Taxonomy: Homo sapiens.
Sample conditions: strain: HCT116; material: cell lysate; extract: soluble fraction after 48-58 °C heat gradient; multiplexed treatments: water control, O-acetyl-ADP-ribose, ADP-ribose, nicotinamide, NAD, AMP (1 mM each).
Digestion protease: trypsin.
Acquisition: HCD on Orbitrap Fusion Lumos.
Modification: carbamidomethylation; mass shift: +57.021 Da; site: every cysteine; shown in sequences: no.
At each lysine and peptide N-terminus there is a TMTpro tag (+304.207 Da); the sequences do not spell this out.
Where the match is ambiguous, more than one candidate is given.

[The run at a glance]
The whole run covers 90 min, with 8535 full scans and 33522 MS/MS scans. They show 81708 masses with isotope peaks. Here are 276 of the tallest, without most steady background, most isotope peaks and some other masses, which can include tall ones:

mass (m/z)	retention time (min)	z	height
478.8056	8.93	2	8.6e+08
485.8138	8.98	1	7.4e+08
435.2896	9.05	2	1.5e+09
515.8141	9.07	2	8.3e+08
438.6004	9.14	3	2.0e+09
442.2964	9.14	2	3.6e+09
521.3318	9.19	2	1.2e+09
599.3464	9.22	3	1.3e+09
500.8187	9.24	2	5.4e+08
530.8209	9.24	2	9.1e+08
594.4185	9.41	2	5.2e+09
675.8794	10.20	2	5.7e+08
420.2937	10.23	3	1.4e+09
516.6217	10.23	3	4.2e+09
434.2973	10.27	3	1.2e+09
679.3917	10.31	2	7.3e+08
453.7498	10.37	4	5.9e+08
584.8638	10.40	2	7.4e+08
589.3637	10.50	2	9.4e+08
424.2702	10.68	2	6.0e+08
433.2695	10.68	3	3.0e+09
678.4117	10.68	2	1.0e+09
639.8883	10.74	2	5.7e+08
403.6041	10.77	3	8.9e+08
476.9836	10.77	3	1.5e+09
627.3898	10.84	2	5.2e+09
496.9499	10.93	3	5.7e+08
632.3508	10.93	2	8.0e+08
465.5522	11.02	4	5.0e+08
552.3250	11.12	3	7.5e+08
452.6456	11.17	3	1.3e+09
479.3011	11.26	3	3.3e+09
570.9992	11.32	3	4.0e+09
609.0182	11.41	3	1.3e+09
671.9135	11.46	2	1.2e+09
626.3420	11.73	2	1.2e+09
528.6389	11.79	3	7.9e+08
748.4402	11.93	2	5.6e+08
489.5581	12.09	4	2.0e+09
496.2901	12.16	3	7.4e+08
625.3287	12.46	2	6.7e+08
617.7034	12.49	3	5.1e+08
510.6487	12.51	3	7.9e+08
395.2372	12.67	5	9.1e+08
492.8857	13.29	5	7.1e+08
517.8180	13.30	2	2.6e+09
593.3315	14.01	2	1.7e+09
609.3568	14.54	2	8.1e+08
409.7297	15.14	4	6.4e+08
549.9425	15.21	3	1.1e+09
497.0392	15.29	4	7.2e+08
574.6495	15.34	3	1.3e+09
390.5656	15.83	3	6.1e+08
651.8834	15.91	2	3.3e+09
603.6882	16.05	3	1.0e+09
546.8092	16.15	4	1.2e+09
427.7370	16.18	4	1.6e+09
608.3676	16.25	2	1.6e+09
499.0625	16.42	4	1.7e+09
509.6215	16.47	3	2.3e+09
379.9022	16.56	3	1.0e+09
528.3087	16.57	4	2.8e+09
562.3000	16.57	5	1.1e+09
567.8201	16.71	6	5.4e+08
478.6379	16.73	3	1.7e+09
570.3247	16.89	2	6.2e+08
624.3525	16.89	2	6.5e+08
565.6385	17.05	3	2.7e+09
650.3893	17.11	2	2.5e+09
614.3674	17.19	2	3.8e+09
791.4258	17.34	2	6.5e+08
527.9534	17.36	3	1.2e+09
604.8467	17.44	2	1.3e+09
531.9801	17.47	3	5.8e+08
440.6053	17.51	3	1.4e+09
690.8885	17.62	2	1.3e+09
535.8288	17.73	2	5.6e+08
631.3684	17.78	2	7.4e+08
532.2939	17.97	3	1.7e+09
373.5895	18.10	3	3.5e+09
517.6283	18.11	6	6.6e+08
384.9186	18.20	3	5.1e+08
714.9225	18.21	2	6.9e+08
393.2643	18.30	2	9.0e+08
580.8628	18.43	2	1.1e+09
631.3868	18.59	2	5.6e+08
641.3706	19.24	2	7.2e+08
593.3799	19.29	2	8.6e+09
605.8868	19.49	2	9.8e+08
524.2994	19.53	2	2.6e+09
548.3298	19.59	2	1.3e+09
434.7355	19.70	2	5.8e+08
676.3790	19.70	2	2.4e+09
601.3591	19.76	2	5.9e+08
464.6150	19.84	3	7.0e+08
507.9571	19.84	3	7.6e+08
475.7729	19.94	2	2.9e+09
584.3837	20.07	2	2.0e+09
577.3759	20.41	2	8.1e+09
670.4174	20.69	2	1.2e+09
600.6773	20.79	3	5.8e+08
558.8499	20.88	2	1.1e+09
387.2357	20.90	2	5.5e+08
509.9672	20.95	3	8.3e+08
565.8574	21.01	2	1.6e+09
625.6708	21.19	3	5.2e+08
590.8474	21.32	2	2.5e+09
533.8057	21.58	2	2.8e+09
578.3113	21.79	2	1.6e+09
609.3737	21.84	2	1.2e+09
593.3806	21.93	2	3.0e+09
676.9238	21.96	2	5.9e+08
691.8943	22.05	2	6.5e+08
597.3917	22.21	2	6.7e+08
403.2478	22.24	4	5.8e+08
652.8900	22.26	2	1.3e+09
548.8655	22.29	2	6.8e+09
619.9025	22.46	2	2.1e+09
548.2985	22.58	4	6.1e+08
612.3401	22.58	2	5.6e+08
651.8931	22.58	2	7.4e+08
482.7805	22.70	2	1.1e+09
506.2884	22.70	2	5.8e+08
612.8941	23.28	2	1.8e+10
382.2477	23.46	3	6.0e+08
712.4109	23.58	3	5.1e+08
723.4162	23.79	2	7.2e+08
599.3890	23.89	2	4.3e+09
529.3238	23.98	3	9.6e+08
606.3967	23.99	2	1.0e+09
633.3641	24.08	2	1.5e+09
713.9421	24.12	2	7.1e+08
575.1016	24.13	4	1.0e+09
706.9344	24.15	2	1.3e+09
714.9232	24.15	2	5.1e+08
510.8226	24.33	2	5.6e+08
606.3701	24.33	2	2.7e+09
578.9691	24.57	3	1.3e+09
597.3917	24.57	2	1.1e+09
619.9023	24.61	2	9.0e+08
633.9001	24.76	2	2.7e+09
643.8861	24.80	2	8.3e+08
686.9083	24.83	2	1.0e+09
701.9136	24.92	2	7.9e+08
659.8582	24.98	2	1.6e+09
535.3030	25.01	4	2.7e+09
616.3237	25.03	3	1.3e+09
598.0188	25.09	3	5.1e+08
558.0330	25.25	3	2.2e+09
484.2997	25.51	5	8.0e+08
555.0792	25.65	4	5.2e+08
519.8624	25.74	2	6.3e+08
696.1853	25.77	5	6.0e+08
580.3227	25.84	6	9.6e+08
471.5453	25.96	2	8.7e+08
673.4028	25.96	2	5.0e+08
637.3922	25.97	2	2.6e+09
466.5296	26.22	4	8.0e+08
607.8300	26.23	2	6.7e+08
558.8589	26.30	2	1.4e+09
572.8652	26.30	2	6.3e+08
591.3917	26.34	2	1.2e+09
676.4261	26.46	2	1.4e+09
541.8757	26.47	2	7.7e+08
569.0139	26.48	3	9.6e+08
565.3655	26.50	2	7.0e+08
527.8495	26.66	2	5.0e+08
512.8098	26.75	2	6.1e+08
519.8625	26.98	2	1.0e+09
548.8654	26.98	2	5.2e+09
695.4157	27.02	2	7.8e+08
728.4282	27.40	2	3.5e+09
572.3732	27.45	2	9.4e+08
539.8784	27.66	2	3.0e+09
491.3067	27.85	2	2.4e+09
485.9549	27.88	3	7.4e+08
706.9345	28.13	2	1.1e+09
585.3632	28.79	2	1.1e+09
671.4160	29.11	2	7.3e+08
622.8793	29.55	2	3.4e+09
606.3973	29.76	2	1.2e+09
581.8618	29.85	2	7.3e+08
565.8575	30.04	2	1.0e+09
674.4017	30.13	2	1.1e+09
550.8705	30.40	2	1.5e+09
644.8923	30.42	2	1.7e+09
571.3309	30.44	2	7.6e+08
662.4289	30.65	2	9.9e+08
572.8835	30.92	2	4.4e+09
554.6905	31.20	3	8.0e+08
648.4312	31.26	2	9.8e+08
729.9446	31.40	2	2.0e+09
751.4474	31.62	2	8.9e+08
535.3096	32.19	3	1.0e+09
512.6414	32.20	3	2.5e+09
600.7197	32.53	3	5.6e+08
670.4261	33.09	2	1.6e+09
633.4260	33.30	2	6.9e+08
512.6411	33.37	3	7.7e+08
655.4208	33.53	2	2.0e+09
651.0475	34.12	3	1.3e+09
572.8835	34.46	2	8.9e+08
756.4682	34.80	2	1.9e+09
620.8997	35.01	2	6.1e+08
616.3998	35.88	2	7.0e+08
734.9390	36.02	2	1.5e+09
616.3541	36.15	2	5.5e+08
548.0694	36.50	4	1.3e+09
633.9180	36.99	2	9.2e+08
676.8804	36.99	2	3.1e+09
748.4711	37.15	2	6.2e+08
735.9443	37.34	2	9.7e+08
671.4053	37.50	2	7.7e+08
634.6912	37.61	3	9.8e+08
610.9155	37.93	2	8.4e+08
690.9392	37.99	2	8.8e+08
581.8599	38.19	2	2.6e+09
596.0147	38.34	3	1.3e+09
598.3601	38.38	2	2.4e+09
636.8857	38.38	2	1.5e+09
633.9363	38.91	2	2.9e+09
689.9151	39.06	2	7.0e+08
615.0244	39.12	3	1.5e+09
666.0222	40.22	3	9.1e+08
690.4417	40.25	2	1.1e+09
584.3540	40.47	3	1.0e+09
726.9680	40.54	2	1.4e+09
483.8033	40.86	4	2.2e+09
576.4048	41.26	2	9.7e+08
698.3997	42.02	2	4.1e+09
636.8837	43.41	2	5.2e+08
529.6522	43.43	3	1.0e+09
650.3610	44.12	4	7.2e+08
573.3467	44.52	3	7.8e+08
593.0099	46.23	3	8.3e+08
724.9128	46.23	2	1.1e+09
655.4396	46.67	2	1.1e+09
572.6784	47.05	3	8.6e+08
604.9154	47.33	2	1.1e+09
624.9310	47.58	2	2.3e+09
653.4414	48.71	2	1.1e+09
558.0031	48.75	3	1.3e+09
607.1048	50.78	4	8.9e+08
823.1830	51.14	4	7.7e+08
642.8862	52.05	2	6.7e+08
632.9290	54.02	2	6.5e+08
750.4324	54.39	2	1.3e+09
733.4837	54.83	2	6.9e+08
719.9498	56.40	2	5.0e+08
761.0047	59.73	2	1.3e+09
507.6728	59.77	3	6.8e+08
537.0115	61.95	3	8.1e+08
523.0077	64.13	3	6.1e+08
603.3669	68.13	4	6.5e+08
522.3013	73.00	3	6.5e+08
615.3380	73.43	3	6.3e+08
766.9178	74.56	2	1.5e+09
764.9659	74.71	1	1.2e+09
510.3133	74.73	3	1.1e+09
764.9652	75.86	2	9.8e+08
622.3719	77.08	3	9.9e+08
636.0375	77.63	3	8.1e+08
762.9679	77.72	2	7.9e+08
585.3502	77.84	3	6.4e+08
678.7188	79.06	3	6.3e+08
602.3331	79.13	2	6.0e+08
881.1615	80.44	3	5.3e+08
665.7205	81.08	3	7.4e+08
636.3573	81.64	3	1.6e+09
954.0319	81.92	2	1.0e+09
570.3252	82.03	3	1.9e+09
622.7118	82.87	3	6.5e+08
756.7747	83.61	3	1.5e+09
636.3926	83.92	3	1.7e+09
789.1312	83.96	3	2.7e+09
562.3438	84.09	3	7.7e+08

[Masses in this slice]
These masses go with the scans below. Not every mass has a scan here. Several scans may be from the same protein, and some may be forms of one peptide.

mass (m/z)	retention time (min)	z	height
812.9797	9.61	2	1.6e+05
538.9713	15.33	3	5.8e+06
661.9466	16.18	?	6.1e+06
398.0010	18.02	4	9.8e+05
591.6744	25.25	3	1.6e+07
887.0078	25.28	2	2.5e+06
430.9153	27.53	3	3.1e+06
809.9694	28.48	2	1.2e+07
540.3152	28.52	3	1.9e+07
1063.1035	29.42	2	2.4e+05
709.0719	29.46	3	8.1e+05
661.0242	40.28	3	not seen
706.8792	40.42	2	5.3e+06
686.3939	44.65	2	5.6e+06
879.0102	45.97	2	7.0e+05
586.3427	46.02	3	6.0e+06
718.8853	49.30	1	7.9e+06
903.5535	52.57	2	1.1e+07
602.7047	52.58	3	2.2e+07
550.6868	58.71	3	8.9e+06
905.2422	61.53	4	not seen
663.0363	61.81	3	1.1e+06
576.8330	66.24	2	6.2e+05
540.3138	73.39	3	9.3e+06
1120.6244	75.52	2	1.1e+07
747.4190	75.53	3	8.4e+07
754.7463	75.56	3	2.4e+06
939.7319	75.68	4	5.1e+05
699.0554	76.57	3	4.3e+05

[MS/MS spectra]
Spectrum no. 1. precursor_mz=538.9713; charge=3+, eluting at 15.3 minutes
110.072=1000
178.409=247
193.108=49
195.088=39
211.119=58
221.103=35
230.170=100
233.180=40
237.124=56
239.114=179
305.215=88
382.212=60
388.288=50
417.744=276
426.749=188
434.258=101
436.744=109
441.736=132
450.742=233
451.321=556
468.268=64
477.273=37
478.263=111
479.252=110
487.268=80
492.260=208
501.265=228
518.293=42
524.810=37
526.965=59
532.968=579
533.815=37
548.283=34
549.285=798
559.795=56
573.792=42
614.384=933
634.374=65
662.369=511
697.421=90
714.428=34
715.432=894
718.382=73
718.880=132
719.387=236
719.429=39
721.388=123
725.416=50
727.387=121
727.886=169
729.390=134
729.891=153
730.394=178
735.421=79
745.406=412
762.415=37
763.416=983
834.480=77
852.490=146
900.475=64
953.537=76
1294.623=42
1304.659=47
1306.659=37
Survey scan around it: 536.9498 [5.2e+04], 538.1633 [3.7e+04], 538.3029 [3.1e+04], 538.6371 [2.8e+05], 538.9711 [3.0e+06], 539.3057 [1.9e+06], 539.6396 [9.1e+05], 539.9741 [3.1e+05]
Match: EDITHTYK
Chance of being right: 0.99
Marked peaks:
imm(H) 110.072
int TH-CO 211.119
int TH-H2O 221.103
int TH 239.114
intact tag 305.215
y4-H2O++ 417.744
y4++ 426.749
b1 434.258
b5-H2O++ 441.736
b5++ 450.742
y1 451.321
y5-H2O++ 468.268
y5++ 477.273
b6-H2O++ 492.260
b6++ 501.265
y6-H2O++ 524.810
precursor-H2O+++ 532.968
y6++ 533.815
b2 549.285
b7-H2O++ 573.792
y2 614.384
a3 634.374
b3 662.369
y3-H2O 697.421
y3 715.432
a4 735.421
b4-H2O 745.406
b4 763.416
y4-H2O 834.480
y4 852.490
b5 900.475
y5 953.537

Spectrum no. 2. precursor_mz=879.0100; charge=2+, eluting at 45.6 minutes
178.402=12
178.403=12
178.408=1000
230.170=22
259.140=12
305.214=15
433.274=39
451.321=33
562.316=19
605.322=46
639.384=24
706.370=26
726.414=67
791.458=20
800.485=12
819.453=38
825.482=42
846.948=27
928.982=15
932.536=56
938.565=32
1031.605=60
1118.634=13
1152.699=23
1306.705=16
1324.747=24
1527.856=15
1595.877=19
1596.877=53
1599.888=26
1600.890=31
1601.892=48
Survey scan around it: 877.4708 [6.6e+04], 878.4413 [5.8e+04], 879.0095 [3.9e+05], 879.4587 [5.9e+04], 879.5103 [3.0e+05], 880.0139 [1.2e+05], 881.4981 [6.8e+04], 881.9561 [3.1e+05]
Match: QGDTILVSGMK
Chance of being right: 0.99
Marked peaks:
intact tag 305.214
b1 433.274
y1 451.321
b3 605.322
y3 639.384
b4 706.370
y4 726.414
a5 791.458
b5 819.453
y5 825.482
b6 932.536
y6 938.565
b7 1031.605
b8 1118.634
y8 1152.699
b10 1306.705
y10 1324.747

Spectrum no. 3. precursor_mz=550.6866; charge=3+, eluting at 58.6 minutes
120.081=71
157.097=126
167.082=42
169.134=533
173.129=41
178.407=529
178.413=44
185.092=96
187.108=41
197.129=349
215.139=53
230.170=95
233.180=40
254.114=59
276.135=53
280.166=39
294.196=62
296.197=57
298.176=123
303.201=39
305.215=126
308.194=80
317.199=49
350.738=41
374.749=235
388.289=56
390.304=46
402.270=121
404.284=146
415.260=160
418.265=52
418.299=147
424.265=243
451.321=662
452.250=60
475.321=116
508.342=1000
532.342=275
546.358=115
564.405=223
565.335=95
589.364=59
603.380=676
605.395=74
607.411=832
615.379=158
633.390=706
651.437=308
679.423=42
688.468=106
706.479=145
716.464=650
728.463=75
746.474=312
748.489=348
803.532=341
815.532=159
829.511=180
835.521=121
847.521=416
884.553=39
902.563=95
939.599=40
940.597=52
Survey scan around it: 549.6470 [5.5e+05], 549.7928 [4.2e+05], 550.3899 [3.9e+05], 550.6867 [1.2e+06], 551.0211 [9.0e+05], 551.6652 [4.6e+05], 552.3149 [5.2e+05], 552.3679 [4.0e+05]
Match: LNTITPVVGK
Chance of being right: 0.99
Marked peaks:
int VG 157.097
int PV-CO 169.134
int PV 197.129
int TI 215.139
int TPV-H2O 280.166
int PVV 296.197
int TPV 298.176
intact tag 305.215
a1 390.304
y5++ 402.270
b1 418.299
y1 451.321
y2 508.342
b2 532.342
a3 605.395
y3 607.411
b3-H2O 615.379
b3 633.390
y4-H2O 688.468
y4 706.479
b4-H2O 728.463
b4 746.474
y5 803.532
b5-H2O 829.511
b5 847.521

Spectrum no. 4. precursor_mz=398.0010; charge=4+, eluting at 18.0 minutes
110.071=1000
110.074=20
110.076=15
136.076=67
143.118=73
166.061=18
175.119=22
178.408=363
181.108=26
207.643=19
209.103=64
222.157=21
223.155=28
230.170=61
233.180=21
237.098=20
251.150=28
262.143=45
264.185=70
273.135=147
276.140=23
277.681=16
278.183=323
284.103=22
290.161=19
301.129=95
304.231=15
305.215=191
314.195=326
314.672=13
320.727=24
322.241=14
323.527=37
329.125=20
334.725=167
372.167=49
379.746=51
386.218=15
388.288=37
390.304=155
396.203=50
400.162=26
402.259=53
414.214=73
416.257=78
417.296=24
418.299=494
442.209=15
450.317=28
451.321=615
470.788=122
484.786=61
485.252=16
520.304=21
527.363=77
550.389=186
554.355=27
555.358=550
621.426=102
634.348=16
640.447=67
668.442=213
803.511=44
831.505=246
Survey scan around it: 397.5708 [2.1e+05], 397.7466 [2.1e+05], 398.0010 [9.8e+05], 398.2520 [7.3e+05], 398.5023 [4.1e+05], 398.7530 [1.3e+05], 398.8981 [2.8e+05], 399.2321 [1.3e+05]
Match: LHIYHAVK
Chance of being right: 0.99
Marked peaks:
imm(H) 110.071
imm(Y) 136.076
int HA-CO 181.108
int HA 209.103
int HI-CO 223.155
int HI 251.150
int YH-CO 273.135
b2++ 278.183
int YH 301.129
intact tag 305.215
b5+++ 323.527
b3++ 334.725
int YHA 372.167
y4++ 379.746
a1 390.304
int HIY 414.214
b4++ 416.257
b1 418.299
y1 451.321
b5++ 484.786
int IYHA 485.252
b6++ 520.304
a2 527.363
y2 550.389
b2 555.358
y3 621.426
a3 640.447
b3 668.442
a4 803.511
b4 831.505

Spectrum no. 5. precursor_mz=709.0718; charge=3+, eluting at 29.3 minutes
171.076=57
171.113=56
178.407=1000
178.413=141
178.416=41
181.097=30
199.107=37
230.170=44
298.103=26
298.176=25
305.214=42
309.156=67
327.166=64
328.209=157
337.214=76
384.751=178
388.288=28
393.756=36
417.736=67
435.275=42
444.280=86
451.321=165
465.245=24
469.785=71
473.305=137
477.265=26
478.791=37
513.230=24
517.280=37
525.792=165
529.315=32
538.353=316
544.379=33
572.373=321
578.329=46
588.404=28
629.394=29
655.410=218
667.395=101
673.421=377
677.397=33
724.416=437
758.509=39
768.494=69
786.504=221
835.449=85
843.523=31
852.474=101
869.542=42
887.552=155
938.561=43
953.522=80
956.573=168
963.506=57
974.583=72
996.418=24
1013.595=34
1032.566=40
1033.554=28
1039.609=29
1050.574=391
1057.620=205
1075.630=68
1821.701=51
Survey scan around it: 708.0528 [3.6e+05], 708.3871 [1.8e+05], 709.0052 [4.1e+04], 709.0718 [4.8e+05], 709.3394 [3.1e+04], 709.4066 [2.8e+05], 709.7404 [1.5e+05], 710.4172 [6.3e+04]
Match: PAVTLTSTPTQGESK
Chance of being right: 0.99
Marked peaks:
int AV 171.113
int TP-H2O 181.097
int TP 199.107
intact tag 305.214
int PTQ-H2O 309.156
int PTQ 327.166
y5-H2O++ 417.736
y1 451.321
b2 473.305
y6++ 477.265
int PTQGE 513.230
y7-NH3++ 517.280
y7++ 525.792
y2 538.353
a3 544.379
b3 572.373
b4-H2O 655.410
y3 667.395
b4 673.421
y4 724.416
a5 758.509
b5-H2O 768.494
b5 786.504
y5-NH3 835.449
y5 852.474
b6-H2O 869.542
b6 887.552
y6 953.522
b7-H2O 956.573
b7 974.583
y7-H2O 1032.566
y7-NH3 1033.554
y7 1050.574
b8-H2O 1057.620
b8 1075.630

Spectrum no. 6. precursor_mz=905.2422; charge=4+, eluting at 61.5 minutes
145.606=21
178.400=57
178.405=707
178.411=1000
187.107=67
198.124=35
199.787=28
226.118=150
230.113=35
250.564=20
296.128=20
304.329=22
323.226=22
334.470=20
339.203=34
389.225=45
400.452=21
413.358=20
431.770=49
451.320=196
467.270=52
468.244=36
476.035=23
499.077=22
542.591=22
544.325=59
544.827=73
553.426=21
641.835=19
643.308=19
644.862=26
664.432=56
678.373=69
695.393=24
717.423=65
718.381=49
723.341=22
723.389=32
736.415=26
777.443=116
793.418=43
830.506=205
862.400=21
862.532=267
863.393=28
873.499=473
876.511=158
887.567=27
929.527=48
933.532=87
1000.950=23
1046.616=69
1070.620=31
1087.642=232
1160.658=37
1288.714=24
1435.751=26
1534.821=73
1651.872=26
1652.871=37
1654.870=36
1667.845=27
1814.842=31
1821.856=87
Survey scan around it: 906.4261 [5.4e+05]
Match: SASQVVGLNQM[Oxidation]VPQIEGNTGTVPQPTNVK
Chance of being right: 0.90
Marked peaks:
int PQI 339.203
y5++ 431.770
y1 451.320
int PQIE 468.244
y7++ 544.325
y7++ iso1 544.827
y3 664.432
b4 678.373
b5 777.443
y5 862.532
b6 876.511
b7 933.532
b8 1046.616
y7-NH3 1070.620
y7 1087.642
b9 1160.658
b10 1288.714
b11 1435.751
b12 1534.821

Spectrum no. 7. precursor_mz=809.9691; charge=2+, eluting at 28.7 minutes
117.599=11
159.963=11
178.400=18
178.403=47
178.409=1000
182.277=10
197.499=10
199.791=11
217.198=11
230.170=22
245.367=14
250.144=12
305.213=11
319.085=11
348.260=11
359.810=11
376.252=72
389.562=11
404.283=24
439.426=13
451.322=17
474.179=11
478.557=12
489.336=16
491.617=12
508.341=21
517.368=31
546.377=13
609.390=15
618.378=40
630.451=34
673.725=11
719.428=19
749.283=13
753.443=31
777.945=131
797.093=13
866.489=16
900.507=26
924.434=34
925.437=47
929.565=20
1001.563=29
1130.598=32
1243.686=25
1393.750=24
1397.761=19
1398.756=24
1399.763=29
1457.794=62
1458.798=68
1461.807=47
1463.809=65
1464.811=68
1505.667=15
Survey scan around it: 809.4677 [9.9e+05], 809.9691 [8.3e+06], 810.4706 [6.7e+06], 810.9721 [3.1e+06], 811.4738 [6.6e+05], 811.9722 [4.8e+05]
Match: AIETFGSTGK
Chance of being right: 0.99
Marked peaks:
intact tag 305.213
a1 348.260
b1 376.252
y1 451.322
b2 489.336
y2 508.341
y3 609.390
b3 618.378
b4 719.428
y5 753.443
b5 866.489
y6 900.507
y7 1001.563
y8 1130.598
y9 1243.686

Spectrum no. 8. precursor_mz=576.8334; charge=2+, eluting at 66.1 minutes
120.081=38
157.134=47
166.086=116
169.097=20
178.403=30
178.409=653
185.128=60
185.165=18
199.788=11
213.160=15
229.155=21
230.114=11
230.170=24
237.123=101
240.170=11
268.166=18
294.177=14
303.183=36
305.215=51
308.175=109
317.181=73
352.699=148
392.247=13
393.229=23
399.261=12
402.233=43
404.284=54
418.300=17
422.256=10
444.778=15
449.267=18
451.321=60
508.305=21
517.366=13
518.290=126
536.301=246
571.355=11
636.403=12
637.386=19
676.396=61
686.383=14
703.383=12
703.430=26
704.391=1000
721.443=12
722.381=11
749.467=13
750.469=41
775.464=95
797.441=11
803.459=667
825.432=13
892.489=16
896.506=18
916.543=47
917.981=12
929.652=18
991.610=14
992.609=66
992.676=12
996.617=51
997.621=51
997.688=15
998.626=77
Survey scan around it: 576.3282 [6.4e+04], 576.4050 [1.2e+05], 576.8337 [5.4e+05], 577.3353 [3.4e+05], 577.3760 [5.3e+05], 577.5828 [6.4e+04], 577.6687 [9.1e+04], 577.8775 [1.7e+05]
Match: SGSPAVLAF
Chance of being right: 0.99
Marked peaks:
imm(F) 120.081
int LA-CO 157.134
y1 166.086
int PA 169.097
int LA 185.128
int VL-CO 185.165
int VL 213.160
y2 237.123
int PAV 268.166
intact tag 305.215
b1 392.247
b2 449.267
a3 508.305
b3-H2O 518.290
b3 536.301
a5 676.396
b5-H2O 686.383
b5 704.391
a6 775.464
b6 803.459
b7 916.543

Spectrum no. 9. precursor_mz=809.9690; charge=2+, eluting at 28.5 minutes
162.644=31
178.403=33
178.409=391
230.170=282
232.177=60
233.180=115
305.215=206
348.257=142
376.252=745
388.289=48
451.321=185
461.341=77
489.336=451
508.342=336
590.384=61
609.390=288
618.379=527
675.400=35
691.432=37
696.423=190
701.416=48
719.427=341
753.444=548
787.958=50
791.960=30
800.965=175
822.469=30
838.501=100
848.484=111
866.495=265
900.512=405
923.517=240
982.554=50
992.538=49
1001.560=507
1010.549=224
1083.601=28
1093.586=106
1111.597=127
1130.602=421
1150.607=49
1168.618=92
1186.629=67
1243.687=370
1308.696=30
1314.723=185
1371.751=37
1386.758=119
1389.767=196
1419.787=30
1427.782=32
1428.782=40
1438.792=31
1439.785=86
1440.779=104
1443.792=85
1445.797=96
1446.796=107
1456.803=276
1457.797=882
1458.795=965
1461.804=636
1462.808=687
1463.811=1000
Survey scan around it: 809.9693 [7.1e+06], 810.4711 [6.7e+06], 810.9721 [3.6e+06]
The same precursor as scan 7 and at about the same time. The peaks in common include scan 7's y1, y2, y3, y5, y6, y7, y8 and y9.
Match: AIETFGSTGK
Chance of being right: 0.99
Marked peaks:
intact tag 305.215
a1 348.257
b1 376.252
y1 451.321
a2 461.341
b2 489.336
y2 508.342
a3 590.384
y3 609.390
b3 618.379
a4 691.432
y4 696.423
b4-H2O 701.416
b4 719.427
y5 753.444
precursor-H2O++ 800.965
a5 838.501
b5-H2O 848.484
b5 866.495
y6 900.512
b6 923.517
a7 982.554
b7-H2O 992.538
y7 1001.560
b7 1010.549
a8 1083.601
b8-H2O 1093.586
b8 1111.597
y8 1130.602
b9-H2O 1150.607
b9 1168.618
y9 1243.687

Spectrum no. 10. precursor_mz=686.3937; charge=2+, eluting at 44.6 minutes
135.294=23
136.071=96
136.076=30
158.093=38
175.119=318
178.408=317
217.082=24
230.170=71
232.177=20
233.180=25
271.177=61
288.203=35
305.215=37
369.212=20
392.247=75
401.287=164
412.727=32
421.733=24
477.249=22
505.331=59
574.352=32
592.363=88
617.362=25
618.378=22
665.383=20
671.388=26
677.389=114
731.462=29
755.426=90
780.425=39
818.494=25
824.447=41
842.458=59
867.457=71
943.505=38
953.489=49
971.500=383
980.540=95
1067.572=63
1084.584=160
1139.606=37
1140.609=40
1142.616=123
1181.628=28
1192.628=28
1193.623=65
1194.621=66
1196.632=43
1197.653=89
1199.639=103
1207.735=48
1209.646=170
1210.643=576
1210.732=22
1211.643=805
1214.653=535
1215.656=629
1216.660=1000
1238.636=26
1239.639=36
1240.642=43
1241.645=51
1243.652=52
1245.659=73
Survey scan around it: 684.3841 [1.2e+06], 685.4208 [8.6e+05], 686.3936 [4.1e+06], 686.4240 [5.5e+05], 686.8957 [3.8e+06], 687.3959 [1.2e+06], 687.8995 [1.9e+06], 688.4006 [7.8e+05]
Match: SLSYSEILR
Chance of being right: 0.99
Marked peaks:
imm(Y) 136.076
y1-NH3 158.093
y1 175.119
y2-NH3 271.177
y2 288.203
intact tag 305.215
b1 392.247
y3 401.287
b2 505.331
b3-H2O 574.352
b3 592.363
y5 617.362
precursor-H2O++ 677.389
b4 755.426
y6 780.425
b5-H2O 824.447
b5 842.458
y7 867.457
a6 943.505
b6-H2O 953.489
b6 971.500
y8 980.540
b7 1084.584

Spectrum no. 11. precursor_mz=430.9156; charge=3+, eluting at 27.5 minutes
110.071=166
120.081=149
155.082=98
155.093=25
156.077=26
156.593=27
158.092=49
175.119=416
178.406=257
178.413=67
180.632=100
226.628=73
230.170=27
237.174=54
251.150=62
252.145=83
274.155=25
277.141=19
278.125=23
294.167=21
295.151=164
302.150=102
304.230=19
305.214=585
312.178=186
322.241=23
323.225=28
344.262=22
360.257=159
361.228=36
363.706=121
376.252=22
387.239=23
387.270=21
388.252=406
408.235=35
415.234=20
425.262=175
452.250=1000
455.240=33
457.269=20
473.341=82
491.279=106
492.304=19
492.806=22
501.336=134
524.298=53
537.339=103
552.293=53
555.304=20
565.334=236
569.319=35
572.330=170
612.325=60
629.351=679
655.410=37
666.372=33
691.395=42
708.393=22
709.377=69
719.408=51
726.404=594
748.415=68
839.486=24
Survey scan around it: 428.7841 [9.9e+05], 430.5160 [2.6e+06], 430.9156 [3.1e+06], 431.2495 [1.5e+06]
Match: M[Oxidation]LPGFLHR
Chance of being right: 0.99
Marked peaks:
imm(H) 110.071
imm(F) 120.081
int PG 155.082
y2++ 156.593
y1-NH3 158.092
y1 175.119
int LH 251.150
y2-H2O 294.167
y2-NH3 295.151
int PGF 302.150
intact tag 305.214
y2 312.178
y6++ 363.706
y3-NH3 408.235
int LPGF 415.234
y3 425.262
b1 452.250
int GFLH 455.240
b2-CH4SO 501.336
a2 537.339
int PGFLH 552.293
y4-NH3 555.304
b2 565.334
y4 572.330
y5-NH3 612.325
y5 629.351
b4-CH4SO 655.410
y6-NH3 709.377
b4 719.408
y6 726.404
y7 839.486

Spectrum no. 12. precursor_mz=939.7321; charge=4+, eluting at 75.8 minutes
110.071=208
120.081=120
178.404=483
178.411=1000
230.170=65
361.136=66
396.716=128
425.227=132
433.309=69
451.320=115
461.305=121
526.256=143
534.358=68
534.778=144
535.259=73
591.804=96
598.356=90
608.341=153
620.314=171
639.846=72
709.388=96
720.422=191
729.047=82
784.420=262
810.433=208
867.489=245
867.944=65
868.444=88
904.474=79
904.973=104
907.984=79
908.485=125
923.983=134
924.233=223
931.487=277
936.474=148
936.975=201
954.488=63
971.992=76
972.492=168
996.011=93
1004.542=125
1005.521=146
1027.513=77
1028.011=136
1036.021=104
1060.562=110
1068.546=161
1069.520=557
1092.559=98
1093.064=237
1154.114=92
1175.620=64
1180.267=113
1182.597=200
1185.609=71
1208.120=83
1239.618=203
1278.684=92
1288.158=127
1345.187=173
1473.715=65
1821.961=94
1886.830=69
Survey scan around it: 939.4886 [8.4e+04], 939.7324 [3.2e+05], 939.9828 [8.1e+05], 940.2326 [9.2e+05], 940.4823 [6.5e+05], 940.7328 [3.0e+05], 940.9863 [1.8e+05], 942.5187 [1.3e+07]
Match: GVM[Oxidation]TTGSDIGFSVIQAHDVQNPLHFGEM[Oxidation]K
Chance of being right: 0.99
Marked peaks:
imm(H) 110.071
imm(F) 120.081
int TGSD 361.136
a2 433.309
y1 451.320
b2 461.305
y2-CH4SO 534.358
y6++ 534.778
y2 598.356
b3 608.341
y8++ 639.846
b4 709.388
y4-CH4SO 720.422
y4 784.420
b5 810.433
y5-CH4SO 867.489
y12++ 867.944
y12++ iso1 868.444
y13-CH4SO++ 904.474
y13-CH4SO++ iso1 904.973
y5 931.487
y13++ 936.474
y13++ iso1 936.975
b7 954.488
y14++ 971.992
y14++ iso1 972.492
y6-CH4SO 1004.542
b8-CH4SO 1005.521
y15-NH3++ 1027.513
y15-NH3++ iso1 1028.011
y15++ 1036.021
y16-CH4SO++ 1060.562
y6 1068.546
b8 1069.520
y16++ 1092.559
y16++ iso1 1093.064
b10-CH4SO 1175.620
b9 1182.597
y18++ 1185.609
b10 1239.618
y8 1278.684
b12 1473.715

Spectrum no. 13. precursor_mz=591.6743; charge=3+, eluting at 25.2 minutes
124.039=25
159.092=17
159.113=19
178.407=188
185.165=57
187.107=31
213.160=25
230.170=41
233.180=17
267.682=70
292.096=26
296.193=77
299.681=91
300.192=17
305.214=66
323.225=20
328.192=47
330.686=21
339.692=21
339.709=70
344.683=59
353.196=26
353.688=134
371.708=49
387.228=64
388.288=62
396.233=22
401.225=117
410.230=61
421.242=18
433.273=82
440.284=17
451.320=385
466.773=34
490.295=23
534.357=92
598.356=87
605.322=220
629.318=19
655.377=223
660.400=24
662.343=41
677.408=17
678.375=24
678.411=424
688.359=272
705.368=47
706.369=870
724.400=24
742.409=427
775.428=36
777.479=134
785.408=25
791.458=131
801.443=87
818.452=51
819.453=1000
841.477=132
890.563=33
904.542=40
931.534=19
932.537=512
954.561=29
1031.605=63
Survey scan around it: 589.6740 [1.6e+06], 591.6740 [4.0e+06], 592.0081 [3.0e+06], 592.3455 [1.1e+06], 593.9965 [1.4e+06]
Against scan 2, this peptide measures about 16.00 Da heavier. Recurring here: scan 2's b1, b3, b4, b5, b6, b7 and y1. Moved by the same mass: scan 2's y3 to 655.377, y4 to 742.409, y5 to 841.477, y6 to 954.561.
Match: QGDTILVSGM[Oxidation]K
Chance of being right: 0.99
Marked peaks:
int VS-CO 159.113
int LV-CO 185.165
int VS 187.107
int LV 213.160
y2-CH4SO++ 267.682
int SGM[Oxidation] 292.096
y3-CH4SO++ 296.193
y2++ 299.681
int LVS 300.192
intact tag 305.214
y3++ 328.192
y4-CH4SO++ 339.709
y4++ 371.708
y5++ 421.242
b1 433.273
y1 451.320
b2 490.295
y2-CH4SO 534.357
y2 598.356
b3 605.322
y3 655.377
a4 678.375
y4-CH4SO 678.411
b4-H2O 688.359
b4 706.369
y4-H2O 724.400
y4 742.409
y5-CH4SO 777.479
a5 791.458
b5-H2O 801.443
b5 819.453
y5 841.477
y6-CH4SO 890.563
a6 904.542
b6 932.537
y6 954.561
b7 1031.605

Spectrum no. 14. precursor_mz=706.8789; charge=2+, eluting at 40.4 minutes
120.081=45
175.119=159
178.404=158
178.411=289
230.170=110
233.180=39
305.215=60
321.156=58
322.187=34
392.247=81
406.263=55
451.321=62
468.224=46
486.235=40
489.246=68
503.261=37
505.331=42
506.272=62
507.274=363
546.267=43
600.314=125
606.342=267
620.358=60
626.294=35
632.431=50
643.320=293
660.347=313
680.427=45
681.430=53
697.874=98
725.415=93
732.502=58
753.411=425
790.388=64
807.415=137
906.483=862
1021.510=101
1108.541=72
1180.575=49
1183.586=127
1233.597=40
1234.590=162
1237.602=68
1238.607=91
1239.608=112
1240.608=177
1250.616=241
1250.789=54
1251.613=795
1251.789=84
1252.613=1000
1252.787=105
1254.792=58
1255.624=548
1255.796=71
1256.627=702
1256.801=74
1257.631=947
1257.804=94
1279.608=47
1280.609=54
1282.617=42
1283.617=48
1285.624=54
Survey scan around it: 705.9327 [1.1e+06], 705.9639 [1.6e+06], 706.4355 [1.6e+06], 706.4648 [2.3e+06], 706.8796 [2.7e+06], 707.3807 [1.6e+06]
Match: SDVFPGPSFR
Chance of being right: 0.99
Marked peaks:
imm(F) 120.081
y1 175.119
intact tag 305.215
y2 322.187
b1 392.247
int PGPSF 486.235
y4-NH3 489.246
y4 506.272
b2 507.274
y5-NH3 546.267
b3 606.342
y6-NH3 643.320
y6 660.347
precursor-H2O++ 697.874
a4 725.415
b4 753.411
y7-NH3 790.388
y7 807.415
y8 906.483
y9 1021.510

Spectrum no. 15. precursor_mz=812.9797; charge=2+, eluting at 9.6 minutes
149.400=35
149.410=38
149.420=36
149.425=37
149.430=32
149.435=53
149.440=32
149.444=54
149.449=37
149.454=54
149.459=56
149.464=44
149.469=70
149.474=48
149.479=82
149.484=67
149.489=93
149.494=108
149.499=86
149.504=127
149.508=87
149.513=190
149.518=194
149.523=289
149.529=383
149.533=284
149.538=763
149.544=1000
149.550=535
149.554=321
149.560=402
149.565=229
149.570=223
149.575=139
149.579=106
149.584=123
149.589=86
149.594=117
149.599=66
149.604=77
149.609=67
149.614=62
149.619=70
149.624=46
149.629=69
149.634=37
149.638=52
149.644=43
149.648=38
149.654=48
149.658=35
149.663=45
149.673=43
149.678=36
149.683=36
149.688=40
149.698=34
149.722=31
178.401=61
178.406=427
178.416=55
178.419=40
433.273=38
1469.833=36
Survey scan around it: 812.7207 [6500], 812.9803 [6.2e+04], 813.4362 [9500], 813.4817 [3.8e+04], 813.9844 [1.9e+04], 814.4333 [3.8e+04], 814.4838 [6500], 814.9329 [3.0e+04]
Match: unidentified

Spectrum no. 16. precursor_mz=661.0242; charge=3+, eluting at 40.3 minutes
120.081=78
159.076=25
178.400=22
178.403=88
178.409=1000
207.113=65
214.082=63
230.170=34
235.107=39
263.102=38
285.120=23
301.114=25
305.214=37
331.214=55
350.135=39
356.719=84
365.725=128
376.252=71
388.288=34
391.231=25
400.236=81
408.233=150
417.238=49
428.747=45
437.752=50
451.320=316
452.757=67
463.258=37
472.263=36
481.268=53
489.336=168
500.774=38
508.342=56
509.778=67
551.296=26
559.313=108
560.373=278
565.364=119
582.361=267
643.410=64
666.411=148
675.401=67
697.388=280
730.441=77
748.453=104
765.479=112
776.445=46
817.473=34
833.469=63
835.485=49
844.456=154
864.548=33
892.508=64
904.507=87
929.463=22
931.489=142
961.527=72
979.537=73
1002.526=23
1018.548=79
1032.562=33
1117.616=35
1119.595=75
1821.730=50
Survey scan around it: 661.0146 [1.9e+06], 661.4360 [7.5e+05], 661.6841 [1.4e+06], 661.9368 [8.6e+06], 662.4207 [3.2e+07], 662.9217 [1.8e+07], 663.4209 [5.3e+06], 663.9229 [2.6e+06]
Match: ALATSSGSASFDMK
Chance of being right: 0.99
Marked peaks:
imm(F) 120.081
int SA 159.076
int SF-CO 207.113
int SF 235.107
int FD 263.102
intact tag 305.214
int SFD 350.135
b1 376.252
y1 451.320
b2 489.336
b3 560.373
y2 582.361
b4-H2O 643.410
y3 697.388
b5-H2O 730.441
b5 748.453
b6-H2O 817.473
b6 835.485
y4 844.456
b7 892.508
y5 931.489
b8-H2O 961.527
b8 979.537
y6 1002.526
b9-H2O 1032.562
b10-H2O 1119.595

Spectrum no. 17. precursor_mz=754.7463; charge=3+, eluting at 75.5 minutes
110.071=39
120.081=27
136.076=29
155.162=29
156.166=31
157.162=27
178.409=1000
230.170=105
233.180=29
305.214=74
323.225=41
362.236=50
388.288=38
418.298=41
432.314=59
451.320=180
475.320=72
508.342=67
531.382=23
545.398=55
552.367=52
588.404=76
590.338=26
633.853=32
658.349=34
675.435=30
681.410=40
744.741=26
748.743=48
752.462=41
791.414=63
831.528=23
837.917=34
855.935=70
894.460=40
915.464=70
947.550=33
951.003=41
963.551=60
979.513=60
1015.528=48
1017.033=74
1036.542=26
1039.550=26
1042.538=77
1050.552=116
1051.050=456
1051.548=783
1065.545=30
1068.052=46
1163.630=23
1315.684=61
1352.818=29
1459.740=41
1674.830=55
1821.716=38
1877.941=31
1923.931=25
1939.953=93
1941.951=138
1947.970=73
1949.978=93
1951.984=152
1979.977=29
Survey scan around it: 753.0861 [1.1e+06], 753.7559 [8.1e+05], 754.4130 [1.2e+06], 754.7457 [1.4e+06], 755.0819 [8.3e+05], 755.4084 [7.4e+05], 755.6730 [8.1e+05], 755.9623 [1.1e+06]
Match: GLLSQGSPLSWEETK and a sodium ion in place of a proton (+21.982 Da), position not fixed by the fragments
Chance of being right: 0.90
Marked peaks:
intact tag 305.214
b1 362.236
y1 451.320
b2 475.320
y2 552.367
b3 588.404
y8++ 658.349
b4 675.435
y3 681.410
precursor-H2O+++ 748.743
y12++ 837.917
y13++ 894.460
b7 947.550
y14++ 951.003
y8 1315.684
y10 1459.740
y12 1674.830

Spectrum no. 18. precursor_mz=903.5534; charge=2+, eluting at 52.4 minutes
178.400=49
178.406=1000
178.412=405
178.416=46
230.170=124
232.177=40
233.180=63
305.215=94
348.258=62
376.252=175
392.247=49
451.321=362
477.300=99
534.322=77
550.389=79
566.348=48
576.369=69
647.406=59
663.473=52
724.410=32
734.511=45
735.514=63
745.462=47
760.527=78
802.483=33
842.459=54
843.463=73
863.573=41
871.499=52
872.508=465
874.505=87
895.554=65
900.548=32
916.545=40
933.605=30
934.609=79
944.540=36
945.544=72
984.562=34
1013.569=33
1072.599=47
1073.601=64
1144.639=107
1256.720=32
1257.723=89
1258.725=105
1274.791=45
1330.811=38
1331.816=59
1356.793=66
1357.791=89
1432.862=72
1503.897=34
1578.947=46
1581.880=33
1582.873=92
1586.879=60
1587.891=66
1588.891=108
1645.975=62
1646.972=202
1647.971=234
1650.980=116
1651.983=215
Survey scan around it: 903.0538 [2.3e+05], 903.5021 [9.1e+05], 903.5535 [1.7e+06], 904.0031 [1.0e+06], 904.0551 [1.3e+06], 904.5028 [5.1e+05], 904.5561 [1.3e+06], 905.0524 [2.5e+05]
Match: ATGPLEAQALVK
Chance of being right: 0.99
Marked peaks:
intact tag 305.215
a1 348.258
b1 376.252
y1 451.321
b2 477.300
b3 534.322
y2 550.389
y3 663.473
y4 734.511
a7 916.545
y6 933.605
b7 944.540
b8 1072.599
b10 1256.720

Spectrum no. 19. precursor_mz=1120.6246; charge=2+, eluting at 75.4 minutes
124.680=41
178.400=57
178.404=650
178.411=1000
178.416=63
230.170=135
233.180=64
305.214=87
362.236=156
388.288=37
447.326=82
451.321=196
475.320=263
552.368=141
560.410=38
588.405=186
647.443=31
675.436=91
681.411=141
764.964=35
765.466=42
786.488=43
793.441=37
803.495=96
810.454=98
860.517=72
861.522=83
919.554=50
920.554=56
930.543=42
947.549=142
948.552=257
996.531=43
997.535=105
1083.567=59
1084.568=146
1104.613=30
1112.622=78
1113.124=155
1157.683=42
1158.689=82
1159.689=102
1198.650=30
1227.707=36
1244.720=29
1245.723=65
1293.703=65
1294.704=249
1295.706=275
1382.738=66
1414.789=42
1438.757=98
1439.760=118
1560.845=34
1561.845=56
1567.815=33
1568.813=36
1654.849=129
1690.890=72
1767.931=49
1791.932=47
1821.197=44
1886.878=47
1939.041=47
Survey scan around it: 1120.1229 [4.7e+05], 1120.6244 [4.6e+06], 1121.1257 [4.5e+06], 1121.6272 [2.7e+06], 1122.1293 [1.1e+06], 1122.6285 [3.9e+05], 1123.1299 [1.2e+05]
Relative to scan 17, the neutral mass is about 21.98 Da lighter. Shared peaks include scan 17's b1, b2, b3, b4, b7, y1, y2 and y3. Moved by the same mass: scan 17's y8 to 1293.703.
Match: GLLSQGSPLSWEETK
Chance of being right: 0.99
Marked peaks:
intact tag 305.214
b1 362.236
a2 447.326
y1 451.321
b2 475.320
y2 552.368
a3 560.410
b3 588.405
a4 647.443
b4 675.436
y3 681.411
b5 803.495
y4 810.454
b6 860.517
a7 919.554
a7 iso1 920.554
b7 947.549
y5 996.531
y6 1083.567
b9 1157.683
b10 1244.720
y8 1293.703

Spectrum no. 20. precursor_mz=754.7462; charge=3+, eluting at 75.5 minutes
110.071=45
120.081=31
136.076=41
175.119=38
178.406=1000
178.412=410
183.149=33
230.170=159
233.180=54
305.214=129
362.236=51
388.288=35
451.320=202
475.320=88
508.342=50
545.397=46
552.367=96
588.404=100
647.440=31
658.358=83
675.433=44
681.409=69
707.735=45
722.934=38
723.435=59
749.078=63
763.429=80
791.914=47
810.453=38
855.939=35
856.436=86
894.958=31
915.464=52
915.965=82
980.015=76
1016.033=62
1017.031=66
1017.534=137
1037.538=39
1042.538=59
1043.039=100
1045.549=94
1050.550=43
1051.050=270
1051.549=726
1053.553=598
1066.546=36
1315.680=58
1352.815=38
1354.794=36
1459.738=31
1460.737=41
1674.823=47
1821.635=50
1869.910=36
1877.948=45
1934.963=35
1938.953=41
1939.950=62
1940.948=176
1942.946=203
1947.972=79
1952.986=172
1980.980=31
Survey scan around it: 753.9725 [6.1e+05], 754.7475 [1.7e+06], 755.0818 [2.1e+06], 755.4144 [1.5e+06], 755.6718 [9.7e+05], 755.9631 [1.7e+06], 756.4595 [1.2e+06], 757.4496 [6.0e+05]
Match: GLLSQGSPLSWEETK with a sodium ion in place of a proton (+21.982 Da); the site is not settled
Chance of being right: 0.40
Marked peaks:
intact tag 305.214
b1 362.236
y1 451.320
b2 475.320
y2 552.367
b3 588.404
a4 647.440
b4 675.433
y3 681.409
precursor-NH3+++ 749.078
y8 1315.680
y10 1459.738
y10 iso1 1460.737
y12 1674.823

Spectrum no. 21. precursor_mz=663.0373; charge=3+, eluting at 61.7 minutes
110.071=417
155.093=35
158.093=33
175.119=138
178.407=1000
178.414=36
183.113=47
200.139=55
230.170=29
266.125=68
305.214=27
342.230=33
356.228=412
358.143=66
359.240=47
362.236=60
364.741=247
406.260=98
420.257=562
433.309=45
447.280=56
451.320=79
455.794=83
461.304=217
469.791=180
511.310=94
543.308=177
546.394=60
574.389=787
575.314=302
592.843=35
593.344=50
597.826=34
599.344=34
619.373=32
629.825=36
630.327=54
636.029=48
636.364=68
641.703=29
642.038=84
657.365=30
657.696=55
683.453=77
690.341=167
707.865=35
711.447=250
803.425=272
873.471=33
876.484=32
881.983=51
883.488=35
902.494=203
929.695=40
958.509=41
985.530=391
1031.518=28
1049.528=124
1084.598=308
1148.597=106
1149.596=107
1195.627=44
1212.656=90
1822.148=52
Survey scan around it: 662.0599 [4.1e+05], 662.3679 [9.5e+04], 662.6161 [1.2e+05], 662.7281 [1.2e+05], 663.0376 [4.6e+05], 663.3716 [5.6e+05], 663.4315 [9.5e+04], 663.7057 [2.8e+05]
Match: GVLHQVM[Oxidation]VLDSEALR
Chance of being right: 0.99
Marked peaks:
imm(H) 110.071
y1-NH3 158.093
y1 175.119
int HQ 266.125
intact tag 305.214
b4++ 356.228
y3 359.240
b1 362.236
b5++ 420.257
a2 433.309
b2 461.304
b6++ 469.791
b7++ 543.308
a3 546.394
b3 574.389
y5 575.314
b8++ 592.843
b8++ iso1 593.344
y11-H2O++ 629.825
y11-H2O++ iso1 630.327
precursor-CH4SO+++ 641.703
precursor-NH3+++ 657.365
precursor-NH3+++ iso1 657.696
a4 683.453
y6 690.341
b4 711.447
y7 803.425
y8 902.494
y9-CH4SO 985.530
y9-H2O 1031.518
y9 1049.528
y10-CH4SO 1084.598
y10 1148.597
y10 iso1 1149.596
y11-CH4SO 1212.656

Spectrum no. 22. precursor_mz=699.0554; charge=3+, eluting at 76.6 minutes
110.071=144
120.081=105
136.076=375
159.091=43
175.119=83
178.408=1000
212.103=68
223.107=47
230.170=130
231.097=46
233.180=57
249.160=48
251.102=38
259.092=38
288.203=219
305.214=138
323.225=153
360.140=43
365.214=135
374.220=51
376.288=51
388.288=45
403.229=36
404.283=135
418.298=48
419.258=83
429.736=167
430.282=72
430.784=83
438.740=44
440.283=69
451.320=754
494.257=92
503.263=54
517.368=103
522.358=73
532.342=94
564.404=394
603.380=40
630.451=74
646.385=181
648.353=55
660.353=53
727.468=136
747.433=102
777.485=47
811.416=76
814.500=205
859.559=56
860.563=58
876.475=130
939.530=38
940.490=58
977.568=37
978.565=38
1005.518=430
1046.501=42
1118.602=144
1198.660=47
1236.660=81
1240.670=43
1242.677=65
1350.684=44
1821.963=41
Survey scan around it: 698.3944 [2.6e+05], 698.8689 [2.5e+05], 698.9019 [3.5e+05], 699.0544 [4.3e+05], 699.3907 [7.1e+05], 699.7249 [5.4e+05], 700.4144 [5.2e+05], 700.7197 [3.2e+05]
Match: NINTEELYSYLK
Chance of being right: 0.99
Marked peaks:
imm(Y) 136.076
int YS-CO 223.107
int TE 231.097
int YS 251.102
int EE 259.092
intact tag 305.214
int TEE 360.140
b1 419.258
y1 451.320
b2 532.342
y2 564.404
b3 646.385
y3 727.468
b4 747.433
y4 814.500
b5 876.475
y5 977.568
y5 iso1 978.565
b6 1005.518
b7 1118.602
b9-H2O 1350.684

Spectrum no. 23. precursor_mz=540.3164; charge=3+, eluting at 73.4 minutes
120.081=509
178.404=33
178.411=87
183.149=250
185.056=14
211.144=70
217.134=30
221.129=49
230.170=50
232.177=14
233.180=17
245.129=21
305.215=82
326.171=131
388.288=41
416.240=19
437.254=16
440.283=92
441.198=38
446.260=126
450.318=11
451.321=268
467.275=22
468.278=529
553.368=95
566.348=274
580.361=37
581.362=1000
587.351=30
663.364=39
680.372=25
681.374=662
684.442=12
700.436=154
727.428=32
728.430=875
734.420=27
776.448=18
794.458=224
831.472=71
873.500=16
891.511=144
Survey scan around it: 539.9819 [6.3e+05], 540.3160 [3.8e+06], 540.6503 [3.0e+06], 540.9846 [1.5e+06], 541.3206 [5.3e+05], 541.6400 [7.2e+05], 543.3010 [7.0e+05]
Match: YIFPLDDK
Chance of being right: 0.99
Marked peaks:
imm(F) 120.081
int PL-CO 183.149
int PL 211.144
int FP-CO 217.134
int FP 245.129
intact tag 305.215
int PLD 326.171
y5-H2O++ 437.254
a1 440.283
int PLDD 441.198
y5++ 446.260
y1 451.321
b1 468.278
a2 553.368
y2 566.348
b2 581.362
y3-H2O 663.364
y3 681.374
a3 700.436
b3 728.430
y4-H2O 776.448
y4 794.458
y5-H2O 873.500
y5 891.511

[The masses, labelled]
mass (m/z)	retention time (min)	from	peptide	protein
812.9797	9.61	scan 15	no label	-
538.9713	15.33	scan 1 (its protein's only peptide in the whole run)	EDITHTYK	TGM2 (rests on one peptide)
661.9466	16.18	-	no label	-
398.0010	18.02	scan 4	LHIYHAVK	GCLC
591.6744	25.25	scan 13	QGDTILVSGM[Oxidation]K	NUP210
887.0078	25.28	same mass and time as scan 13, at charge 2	QGDTILVSGM[Oxidation]K	NUP210
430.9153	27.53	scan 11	M[Oxidation]LPGFLHR	ACTR10
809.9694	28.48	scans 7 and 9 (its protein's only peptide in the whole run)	AIETFGSTGK	METAP2 (rests on one peptide)
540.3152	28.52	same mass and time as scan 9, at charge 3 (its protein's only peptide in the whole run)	AIETFGSTGK	METAP2 (rests on one peptide)
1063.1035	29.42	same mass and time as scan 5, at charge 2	PAVTLTSTPTQGESK	CHD8
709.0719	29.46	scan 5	PAVTLTSTPTQGESK	CHD8
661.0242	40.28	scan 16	ALATSSGSASFDMK	PUDP
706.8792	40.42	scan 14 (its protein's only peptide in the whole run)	SDVFPGPSFR	SUGP2 (rests on one peptide)
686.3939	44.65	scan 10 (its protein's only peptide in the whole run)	SLSYSEILR	ELMO2 (rests on one peptide)
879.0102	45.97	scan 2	QGDTILVSGMK	NUP210
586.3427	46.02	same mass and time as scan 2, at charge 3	QGDTILVSGMK	NUP210
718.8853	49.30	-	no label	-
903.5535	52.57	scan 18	ATGPLEAQALVK	TMED8
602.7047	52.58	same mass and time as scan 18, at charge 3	ATGPLEAQALVK	TMED8
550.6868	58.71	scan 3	LNTITPVVGK	CHD8
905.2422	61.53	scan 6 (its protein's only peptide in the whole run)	SASQVVGLNQM[Oxidation]VPQIEGNTGTVPQPTNVK	ZCCHC2 (rests on one peptide)
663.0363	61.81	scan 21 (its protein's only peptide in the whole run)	GVLHQVM[Oxidation]VLDSEALR	DNAJC11 (rests on one peptide)
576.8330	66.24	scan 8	SGSPAVLAF	NUP210
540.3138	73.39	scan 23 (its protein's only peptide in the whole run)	YIFPLDDK	PARP4 (rests on one peptide)
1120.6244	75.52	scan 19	GLLSQGSPLSWEETK	GCLC
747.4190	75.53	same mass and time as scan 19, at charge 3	GLLSQGSPLSWEETK	GCLC
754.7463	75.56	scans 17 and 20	GLLSQGSPLSWEETK plus a sodium ion in place of a proton (+21.982 Da), site not determined	GCLC
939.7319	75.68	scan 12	GVM[Oxidation]TTGSDIGFSVIQAHDVQNPLHFGEM[Oxidation]K	NUP210
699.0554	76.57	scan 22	NINTEELYSYLK	ACTR10

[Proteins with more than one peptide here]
- Scans 2, 8, 12 and 13: 3 peptides of Nuclear pore membrane glycoprotein 210 (NUP210, Q8TEM1). These scans cover residues 202-212, 501-529 and 1725-1733 of its 1887 residues.
- Scans 3 and 5: 2 peptides of Chromodomain-helicase-DNA-binding protein 8 (CHD8, Q9HCK8). These scans cover residues 271-285 and 533-542 of its 2581 residues.
- Scans 4, 17 and 19: 2 peptides of Glutamate--cysteine ligase catalytic subunit (GCLC, P48506). These scans cover residues 2-16 and 31-38 of its 637 residues. Scan 20 may belong here too.
- Scans 11 and 22: 2 peptides of Actin-related protein 10 (ACTR10, Q9NZ32). These scans cover residues 58-69 and 311-318 of its 417 residues.